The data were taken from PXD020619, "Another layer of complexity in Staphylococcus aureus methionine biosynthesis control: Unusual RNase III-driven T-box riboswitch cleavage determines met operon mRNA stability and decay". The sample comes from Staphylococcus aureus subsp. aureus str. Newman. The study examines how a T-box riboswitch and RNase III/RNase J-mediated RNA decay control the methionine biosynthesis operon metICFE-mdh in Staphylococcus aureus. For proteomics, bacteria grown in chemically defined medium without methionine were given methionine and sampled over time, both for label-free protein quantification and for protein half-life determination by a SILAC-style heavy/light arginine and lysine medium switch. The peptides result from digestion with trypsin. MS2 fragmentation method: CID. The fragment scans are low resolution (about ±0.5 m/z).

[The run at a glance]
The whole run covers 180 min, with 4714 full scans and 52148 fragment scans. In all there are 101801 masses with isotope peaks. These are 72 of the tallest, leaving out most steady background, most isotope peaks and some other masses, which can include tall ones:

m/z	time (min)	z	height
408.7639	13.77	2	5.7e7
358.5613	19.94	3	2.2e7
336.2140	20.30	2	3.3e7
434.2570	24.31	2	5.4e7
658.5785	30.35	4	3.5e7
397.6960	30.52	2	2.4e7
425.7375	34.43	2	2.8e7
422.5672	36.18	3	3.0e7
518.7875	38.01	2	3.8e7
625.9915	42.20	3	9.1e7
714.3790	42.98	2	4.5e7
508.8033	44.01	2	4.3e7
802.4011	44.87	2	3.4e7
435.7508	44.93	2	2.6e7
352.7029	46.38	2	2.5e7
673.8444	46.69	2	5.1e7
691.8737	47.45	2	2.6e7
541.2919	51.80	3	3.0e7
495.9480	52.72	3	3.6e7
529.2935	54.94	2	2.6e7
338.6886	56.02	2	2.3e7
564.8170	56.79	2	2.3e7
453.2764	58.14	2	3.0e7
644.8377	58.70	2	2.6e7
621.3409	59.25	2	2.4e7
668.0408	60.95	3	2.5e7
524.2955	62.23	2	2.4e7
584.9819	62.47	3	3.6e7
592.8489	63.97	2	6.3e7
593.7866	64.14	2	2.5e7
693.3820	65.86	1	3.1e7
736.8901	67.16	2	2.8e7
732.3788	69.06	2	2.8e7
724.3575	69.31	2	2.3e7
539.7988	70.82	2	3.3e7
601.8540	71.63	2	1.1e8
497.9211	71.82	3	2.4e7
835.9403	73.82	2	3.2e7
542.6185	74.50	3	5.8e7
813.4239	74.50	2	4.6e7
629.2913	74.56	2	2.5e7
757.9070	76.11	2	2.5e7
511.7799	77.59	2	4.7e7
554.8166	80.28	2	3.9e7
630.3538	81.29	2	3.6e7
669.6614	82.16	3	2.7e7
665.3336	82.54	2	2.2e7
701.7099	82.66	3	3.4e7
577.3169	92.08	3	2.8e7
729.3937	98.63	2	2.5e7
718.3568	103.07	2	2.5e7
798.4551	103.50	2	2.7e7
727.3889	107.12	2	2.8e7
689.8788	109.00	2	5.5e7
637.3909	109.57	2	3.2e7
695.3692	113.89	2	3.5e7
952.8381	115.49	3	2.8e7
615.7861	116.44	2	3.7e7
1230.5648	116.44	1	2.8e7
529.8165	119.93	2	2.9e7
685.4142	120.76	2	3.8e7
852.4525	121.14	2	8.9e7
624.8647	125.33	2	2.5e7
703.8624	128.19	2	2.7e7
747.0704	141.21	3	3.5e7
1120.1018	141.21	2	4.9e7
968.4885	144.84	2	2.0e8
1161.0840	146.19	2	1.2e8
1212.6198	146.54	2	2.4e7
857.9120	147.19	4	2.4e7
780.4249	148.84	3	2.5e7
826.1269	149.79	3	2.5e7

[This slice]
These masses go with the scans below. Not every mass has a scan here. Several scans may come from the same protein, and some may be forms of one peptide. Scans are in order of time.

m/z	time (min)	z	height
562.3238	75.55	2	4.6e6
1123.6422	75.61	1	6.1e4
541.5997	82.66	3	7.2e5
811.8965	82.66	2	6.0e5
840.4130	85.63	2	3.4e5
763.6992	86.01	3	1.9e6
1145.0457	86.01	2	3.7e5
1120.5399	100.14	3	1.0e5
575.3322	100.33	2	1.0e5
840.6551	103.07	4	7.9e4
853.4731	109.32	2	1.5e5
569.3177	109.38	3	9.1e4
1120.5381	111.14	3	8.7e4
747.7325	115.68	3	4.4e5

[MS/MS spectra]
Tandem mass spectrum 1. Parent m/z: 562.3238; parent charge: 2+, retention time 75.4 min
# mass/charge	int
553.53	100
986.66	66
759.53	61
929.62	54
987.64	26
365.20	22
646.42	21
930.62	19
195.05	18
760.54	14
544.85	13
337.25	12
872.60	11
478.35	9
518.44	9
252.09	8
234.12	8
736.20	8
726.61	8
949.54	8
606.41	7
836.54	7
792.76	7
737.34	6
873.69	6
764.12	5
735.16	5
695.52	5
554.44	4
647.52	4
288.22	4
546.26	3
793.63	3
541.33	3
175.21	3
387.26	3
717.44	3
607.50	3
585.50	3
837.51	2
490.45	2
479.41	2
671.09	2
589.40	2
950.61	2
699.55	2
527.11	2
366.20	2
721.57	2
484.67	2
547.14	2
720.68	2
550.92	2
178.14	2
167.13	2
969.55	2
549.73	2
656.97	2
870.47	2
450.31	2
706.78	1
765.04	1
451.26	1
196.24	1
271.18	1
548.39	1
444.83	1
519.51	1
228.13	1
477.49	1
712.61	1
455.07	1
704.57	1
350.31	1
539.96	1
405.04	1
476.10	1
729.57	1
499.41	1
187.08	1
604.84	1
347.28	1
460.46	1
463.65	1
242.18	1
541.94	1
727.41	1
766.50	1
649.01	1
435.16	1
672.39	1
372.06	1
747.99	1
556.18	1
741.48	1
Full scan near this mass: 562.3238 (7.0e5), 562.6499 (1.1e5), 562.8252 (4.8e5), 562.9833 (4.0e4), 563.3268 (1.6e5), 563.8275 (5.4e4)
Top hit: HGGILQMVLR [99%]
Source protein: Aconitate hydratase A (acnA, P63433)
Interpreted peaks:
y1	175.21
y2	288.22
y3	387.26
y4	518.44
y5	646.42
y6	759.53
y7	872.60
y8	929.62
y9	986.66
b2	195.05
b3	252.09
b4	365.20
b5	478.35
b6	606.41
b8	836.54
b9	949.54
b3-H2O	234.12
b6-NH3	589.40
a4	337.25
prec-H2O++	553.53
b4 13C	366.20
b5 13C	479.41
y4 13C	519.51
b6 13C	607.50
y5 13C	647.52
y6 13C	760.54
b8 13C	837.51
y7 13C	873.69
y8 13C	930.62
b9 13C	950.61
y9 13C	987.64

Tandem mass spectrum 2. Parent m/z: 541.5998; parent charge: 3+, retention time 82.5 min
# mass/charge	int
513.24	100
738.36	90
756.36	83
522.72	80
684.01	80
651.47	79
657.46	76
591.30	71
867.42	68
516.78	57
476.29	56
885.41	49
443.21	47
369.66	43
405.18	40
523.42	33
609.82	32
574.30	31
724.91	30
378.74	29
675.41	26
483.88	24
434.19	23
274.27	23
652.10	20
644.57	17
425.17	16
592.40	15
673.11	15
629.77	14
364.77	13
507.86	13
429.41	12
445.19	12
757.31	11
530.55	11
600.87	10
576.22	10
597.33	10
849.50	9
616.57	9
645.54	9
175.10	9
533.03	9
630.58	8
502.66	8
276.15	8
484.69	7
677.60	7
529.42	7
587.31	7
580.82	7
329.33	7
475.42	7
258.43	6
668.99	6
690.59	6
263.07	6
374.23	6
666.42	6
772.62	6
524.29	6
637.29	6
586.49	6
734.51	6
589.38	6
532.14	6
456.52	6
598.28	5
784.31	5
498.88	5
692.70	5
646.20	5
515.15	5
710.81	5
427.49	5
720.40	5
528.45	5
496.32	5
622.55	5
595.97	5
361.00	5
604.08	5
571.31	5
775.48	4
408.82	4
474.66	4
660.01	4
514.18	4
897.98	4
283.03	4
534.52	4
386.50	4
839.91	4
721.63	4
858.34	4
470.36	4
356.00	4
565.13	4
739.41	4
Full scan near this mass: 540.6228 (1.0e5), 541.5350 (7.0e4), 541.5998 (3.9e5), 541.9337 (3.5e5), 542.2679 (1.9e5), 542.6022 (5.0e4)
Top hit: KQDGDLVEFDAMVR [99%]
Source protein: Aconitate hydratase A (acnA, P63433)
Interpreted peaks:
y1	175.10
y2	274.27
y3	405.18
y4	476.29
y5	591.30
y6	738.36
y7	867.42
y8++	483.88
y12++	684.01
b6	657.46
b7	756.36
b7++	378.74
b8	885.41
b8++	443.21
b9++	516.78
b10++	574.30
b11++	609.82
b13++	724.91
y6-H2O	720.40
y7-H2O++	425.17
b9-H2O++	507.86
b11-H2O++	600.87
y6++ or b7-H2O++	369.66
y7++ or b8-H2O++	434.19
y5 13C	592.40
b7 13C	757.31

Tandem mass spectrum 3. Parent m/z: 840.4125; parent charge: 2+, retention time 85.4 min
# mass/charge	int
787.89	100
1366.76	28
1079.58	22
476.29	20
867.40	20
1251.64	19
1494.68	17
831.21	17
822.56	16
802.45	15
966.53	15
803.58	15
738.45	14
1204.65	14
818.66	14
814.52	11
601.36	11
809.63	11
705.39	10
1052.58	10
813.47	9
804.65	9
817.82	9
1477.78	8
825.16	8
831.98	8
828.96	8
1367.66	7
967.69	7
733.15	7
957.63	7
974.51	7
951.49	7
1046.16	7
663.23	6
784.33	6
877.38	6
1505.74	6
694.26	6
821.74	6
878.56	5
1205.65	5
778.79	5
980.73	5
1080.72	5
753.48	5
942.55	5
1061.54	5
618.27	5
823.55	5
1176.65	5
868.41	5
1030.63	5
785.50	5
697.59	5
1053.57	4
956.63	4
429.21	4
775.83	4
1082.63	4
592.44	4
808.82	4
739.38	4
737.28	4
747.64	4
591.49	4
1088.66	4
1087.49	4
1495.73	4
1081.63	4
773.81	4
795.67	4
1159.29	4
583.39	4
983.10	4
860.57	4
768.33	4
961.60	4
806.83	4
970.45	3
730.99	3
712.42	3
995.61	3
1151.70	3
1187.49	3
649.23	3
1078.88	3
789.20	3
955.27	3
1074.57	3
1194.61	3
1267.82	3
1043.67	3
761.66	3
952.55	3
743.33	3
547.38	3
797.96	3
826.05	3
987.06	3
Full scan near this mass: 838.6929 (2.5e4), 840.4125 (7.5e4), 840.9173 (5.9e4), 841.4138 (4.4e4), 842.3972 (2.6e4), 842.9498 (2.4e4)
Against scan 2, this peptide measures about 57.03 Da heavier. Recurring here: scan 2's y4, y5, y6 and y7. Shifted by that mass: scan 2's b7 to 813.47, b8 to 942.55.
Top hit: [+57.0215]-KQDGDLVEFDAMVR [60%] or K[+57.0215]QDGDLVEFDAMVR [30%]
Source protein: Aconitate hydratase A (acnA, P63433)
Interpreted peaks under the best match:
y4	476.29
y5	591.49
y6	738.45
y7	867.40
y8	966.53
y9	1079.58
y10	1194.61
y11	1251.64
y12	1366.76
y13	1494.68
b3	429.21
b5	601.36
b7	813.47
b8	942.55
b10	1204.65
b13	1505.74
b5-H2O	583.39
b10-NH3	1187.49
a13 or y13-NH3	1477.78
prec-H2O++	831.21
y6 13C	739.38
y7 13C	868.41
y8 13C	967.69
y9 13C	1080.72
b10 13C	1205.65
y12 13C	1367.66
y13 13C	1495.73

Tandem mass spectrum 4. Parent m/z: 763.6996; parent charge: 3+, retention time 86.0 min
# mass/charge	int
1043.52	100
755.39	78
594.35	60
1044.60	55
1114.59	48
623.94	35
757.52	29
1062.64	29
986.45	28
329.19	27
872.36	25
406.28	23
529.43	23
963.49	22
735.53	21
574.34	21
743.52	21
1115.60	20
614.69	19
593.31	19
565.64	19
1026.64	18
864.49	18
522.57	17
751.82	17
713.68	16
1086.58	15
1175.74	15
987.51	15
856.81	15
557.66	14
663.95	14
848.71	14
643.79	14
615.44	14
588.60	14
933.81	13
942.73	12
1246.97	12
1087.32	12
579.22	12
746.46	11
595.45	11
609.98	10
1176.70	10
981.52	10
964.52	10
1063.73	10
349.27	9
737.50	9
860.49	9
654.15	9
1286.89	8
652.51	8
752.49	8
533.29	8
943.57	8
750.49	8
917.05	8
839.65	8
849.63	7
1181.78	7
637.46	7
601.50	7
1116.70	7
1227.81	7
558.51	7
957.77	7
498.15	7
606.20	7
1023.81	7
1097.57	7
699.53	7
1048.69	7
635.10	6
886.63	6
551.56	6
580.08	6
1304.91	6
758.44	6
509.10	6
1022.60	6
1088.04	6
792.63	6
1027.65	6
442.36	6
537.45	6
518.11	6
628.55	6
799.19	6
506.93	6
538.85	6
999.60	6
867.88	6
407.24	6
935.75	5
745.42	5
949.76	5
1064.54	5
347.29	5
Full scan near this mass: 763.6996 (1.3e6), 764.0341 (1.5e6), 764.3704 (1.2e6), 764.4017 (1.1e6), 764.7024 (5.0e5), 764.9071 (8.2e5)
Top hit: YKEDGTGLVVLAGNDYGMGSSR [99%]
Source protein: Aconitate hydratase A (acnA, P63433)
Interpreted peaks:
y3	349.27
y4	406.28
y5	537.45
y6	594.35
y7	757.52
y8	872.36
y9	986.45
y10	1043.52
y11	1114.59
y11++	557.66
y13++	663.95
y14++	713.68
y20++	999.60
b5	593.31
b8	864.49
b9	963.49
b10	1062.64
b11	1175.74
b11++	588.60
b12++	623.94
b13++	652.51
b16++	848.71
b18++	942.73
y4 13C	407.24
y6 13C	595.45
y7 13C	758.44
b9 13C	964.52
y9 13C	987.51
y10 13C	1044.60
y11 13C	1115.60
b11 13C	1176.70

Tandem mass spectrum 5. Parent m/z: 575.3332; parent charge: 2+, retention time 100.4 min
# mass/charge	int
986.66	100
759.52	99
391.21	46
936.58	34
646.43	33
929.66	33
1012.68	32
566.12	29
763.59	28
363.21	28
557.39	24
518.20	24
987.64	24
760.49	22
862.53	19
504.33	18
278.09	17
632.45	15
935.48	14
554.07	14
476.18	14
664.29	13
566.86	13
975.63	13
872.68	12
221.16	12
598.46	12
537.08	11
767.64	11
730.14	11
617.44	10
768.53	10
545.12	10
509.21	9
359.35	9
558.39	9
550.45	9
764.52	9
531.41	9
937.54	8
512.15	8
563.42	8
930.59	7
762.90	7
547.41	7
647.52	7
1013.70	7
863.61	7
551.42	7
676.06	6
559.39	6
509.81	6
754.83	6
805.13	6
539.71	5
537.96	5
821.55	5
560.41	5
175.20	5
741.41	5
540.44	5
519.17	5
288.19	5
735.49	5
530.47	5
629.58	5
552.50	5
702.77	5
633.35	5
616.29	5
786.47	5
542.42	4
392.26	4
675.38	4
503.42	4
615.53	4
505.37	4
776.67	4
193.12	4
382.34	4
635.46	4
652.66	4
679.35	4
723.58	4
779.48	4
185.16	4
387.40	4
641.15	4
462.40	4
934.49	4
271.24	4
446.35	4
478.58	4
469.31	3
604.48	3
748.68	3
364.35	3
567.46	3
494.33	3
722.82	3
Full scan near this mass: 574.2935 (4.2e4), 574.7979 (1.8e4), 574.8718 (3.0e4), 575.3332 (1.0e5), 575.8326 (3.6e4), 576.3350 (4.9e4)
Compared with scan 1, this peptide measures about 26.02 Da heavier. Shared peaks include that scan's y1, y2, y3, y5, y6, y7, y8 and y9. Shifted by that mass: that scan's b2 to 221.16, b3 to 278.09, b4 to 391.21, b5 to 504.33, b6 to 632.45.
Top hit: [+26.0157]-HGGILQMVLR [90%]
Source protein: Aconitate hydratase A (acnA, P63433)
Interpreted peaks:
y1	175.20
y2	288.19
y3	387.40
y5	646.43
y6	759.52
y7	872.68
y8	929.66
y9	986.66
b2	221.16
b3	278.09
b4	391.21
b5	504.33
b6	632.45
b7	763.59
b8	862.53
b9	975.63
y2-NH3	271.24
a2	193.12
a4	363.21
a7	735.49
b4 13C	392.26
b5 13C	505.37
b6 13C	633.35
y5 13C	647.52
y6 13C	760.49
b7 13C	764.52
b8 13C	863.61
y8 13C	930.59
y9 13C	987.64

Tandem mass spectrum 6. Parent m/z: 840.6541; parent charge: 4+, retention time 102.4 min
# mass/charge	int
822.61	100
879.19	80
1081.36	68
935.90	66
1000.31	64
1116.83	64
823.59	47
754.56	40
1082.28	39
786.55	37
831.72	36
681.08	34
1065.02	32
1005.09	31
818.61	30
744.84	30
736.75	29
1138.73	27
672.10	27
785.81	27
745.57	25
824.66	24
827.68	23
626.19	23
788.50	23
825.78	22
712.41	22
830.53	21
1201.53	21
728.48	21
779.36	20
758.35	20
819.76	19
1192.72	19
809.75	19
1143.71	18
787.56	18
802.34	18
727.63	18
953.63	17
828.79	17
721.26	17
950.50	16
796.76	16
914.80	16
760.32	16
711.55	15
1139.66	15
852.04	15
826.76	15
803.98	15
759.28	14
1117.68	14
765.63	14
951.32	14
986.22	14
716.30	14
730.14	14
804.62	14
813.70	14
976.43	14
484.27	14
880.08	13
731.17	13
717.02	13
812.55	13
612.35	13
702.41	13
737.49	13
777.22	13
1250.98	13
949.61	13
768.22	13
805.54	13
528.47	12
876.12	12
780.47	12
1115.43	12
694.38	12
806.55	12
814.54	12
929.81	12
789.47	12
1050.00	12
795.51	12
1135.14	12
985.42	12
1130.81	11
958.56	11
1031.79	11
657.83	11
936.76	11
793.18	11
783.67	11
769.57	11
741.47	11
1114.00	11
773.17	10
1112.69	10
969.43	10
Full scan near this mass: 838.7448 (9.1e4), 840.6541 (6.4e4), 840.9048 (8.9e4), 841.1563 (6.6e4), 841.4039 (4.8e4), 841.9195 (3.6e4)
Top hit: KGESADSLGLDGTEEISVN[+0.9840]IDENVQPHDYVK [50%] or KGESADSLGLDGTEEISVNIDEN[+0.9840]VQPHDYVK [15%] or KGESADSLGLDGTEEISVNIDENVQPHDYVK via the M+1 peak [10%] or anything else [25%]
Source protein: Aconitate hydratase A (acnA, P63433), if the peptide is right
Interpreted peaks under the best match:
y6	758.35
y8	985.42
y13++	786.55
y15++	879.19
y16++	935.90
y18++	1065.02
y21++	1201.53
b8	788.50
b10	958.56
b14++	681.08
b15++	745.57
y17++ or b20-H2O++	1000.31
b8 13C	789.47

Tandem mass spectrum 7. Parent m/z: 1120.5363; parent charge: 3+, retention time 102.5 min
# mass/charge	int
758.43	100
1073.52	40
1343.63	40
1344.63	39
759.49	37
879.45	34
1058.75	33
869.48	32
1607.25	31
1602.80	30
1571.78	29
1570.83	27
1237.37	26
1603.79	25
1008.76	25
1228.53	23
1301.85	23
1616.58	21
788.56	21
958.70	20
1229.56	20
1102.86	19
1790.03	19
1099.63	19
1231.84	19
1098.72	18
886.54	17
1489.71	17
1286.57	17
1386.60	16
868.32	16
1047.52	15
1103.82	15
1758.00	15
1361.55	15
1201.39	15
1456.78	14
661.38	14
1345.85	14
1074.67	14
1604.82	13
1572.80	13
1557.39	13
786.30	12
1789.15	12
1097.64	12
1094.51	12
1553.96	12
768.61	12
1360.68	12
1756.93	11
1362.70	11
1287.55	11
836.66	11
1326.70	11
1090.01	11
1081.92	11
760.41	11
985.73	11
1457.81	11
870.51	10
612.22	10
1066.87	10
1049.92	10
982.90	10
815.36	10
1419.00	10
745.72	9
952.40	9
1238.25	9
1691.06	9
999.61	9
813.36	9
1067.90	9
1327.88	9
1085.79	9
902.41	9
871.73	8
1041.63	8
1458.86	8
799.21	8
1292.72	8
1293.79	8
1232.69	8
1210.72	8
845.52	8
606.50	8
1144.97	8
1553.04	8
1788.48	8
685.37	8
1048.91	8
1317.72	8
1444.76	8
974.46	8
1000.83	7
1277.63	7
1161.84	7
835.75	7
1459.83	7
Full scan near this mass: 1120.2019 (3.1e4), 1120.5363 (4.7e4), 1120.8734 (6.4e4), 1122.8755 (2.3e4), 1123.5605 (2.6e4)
Top hit: KGESADSLGLDGTEEISVN[+0.9840]IDENVQPHDYVK [85%] or KGESADSLGLDGTEEISVNIDEN[+0.9840]VQPHDYVK [5%]
Source protein: Aconitate hydratase A (acnA, P63433)
Interpreted peaks under the best match:
y5	661.38
y6	758.43
y7	886.54
y9	1099.63
y11	1343.63
y12	1456.78
y13	1571.78
y15	1758.00
y15++	879.45
y23++	1286.57
y30++	1616.58
b11	1073.52
b14	1360.68
b15	1489.71
b16	1602.80
b19++	952.40
b25++	1301.85
b27++	1419.00
b30++	1607.25
y7-NH3	869.48
y23-H2O++	1277.63
b9 or b17++	845.52
y10 or b24-H2O++	1228.53
y6 13C	759.49
y7-NH3 13C	870.51
b11 13C	1074.67
y11 13C	1344.63
y12 13C	1457.81
y13 13C	1572.80
b16 13C	1603.79

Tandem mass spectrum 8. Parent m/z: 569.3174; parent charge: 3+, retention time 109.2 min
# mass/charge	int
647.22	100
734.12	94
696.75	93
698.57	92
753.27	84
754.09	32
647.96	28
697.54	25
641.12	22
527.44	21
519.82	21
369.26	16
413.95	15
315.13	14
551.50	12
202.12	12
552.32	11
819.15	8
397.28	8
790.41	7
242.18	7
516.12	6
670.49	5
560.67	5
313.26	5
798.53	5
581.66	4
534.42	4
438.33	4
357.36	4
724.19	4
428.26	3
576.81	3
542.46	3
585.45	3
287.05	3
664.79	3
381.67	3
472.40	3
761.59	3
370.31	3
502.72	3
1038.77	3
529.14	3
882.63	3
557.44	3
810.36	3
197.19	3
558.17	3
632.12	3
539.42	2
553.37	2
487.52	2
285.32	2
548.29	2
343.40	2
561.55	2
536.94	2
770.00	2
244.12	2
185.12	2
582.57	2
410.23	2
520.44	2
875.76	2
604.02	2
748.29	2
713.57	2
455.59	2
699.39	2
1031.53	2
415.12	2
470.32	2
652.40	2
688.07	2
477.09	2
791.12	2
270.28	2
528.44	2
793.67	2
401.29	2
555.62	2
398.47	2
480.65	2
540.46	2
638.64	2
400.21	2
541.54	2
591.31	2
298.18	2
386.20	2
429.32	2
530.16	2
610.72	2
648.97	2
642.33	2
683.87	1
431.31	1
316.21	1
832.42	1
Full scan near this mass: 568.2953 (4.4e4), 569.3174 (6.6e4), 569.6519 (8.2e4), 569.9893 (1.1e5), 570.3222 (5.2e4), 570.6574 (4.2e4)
Top hit: SNLVMMGVLPLEFKK [99%]
Source protein: Aconitate hydratase A (acnA, P63433)
Interpreted peaks:
y4	551.50
y6	761.59
y8++	487.52
y11++	647.22
y12++	696.75
y13++	753.27
b2	202.12
b3	315.13
b5-H2O	527.44
b5-H2O 13C	528.44

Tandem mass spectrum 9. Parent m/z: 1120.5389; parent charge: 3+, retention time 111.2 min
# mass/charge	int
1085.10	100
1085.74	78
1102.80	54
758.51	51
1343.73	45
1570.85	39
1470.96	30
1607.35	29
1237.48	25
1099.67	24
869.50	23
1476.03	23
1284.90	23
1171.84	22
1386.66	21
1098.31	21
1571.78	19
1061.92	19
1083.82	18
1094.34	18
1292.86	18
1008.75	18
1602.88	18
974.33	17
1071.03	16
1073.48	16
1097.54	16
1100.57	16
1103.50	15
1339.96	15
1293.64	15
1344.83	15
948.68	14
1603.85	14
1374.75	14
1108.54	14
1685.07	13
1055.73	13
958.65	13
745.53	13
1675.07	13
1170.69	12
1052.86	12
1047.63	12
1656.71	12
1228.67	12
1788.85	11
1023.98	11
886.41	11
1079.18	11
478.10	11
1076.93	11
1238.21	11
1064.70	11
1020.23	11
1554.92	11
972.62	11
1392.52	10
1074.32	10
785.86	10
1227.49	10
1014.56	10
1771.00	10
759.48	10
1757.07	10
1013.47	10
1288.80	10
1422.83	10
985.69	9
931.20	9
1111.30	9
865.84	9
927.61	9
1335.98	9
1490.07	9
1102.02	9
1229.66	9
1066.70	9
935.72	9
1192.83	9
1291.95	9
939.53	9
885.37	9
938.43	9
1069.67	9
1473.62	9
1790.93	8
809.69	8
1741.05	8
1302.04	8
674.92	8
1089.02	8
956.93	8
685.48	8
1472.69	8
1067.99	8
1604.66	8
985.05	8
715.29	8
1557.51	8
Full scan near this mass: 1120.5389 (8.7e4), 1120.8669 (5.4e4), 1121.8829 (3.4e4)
Top hit: KGESADSLGLDGTEEISVNIDENVQPHDYVK via the M+1 peak [70%] or KGESADSLGLDGTEEISVNIDEN[+0.9840]VQPHDYVK [15%] or KGESADSLGLDGTEEISVN[+0.9840]IDENVQPHDYVK [10%]
Source protein: Aconitate hydratase A (acnA, P63433)
Interpreted peaks under the best match:
y6	758.51
y8	985.69
y9	1099.67
y10	1228.67
y11	1343.73
y13	1570.85
y16++	935.72
y18++	1064.70
b10	958.65
b15++	745.53
b16	1602.88
b18	1788.85
b20++	1008.75
b28++	1476.03
b29++	1557.51
y7-NH3	869.50
y6 13C	759.48
y9 13C	1100.57
y10 13C	1229.66
y11 13C	1344.83
y13 13C	1571.78
b16 13C	1603.85

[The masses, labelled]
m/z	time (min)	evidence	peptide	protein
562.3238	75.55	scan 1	HGGILQMVLR	acnA
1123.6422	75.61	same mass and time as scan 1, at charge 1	HGGILQMVLR	acnA
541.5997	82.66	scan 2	KQDGDLVEFDAMVR	acnA
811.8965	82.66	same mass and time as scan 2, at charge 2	KQDGDLVEFDAMVR	acnA
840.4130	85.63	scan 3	[+57.0215]-KQDGDLVEFDAMVR (site uncertain)	acnA
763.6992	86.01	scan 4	YKEDGTGLVVLAGNDYGMGSSR	acnA
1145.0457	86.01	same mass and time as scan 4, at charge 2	YKEDGTGLVVLAGNDYGMGSSR	acnA
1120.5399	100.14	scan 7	KGESADSLGLDGTEEISVN[+0.9840]IDENVQPHDYVK (site uncertain)	acnA
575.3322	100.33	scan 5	[+26.0157]-HGGILQMVLR	acnA
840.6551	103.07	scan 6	KGESADSLGLDGTEEISVN[+0.9840]IDENVQPHDYVK (only a guess)	acnA, if the peptide is right
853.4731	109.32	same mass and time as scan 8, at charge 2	SNLVMMGVLPLEFKK	acnA
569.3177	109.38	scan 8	SNLVMMGVLPLEFKK	acnA
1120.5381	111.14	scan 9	KGESADSLGLDGTEEISVNIDENVQPHDYVK via the M+1 peak (uncertain)	acnA
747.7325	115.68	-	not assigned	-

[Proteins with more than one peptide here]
- Scans 1, 2, 3, 4, 5, 7, 8 and 9: 5 peptides of Aconitate hydratase A (acnA, P63433). These scans cover residues 766-787, 813-857, 862-875 and 887-896 of its 901 residues. Scan 6 may belong here too.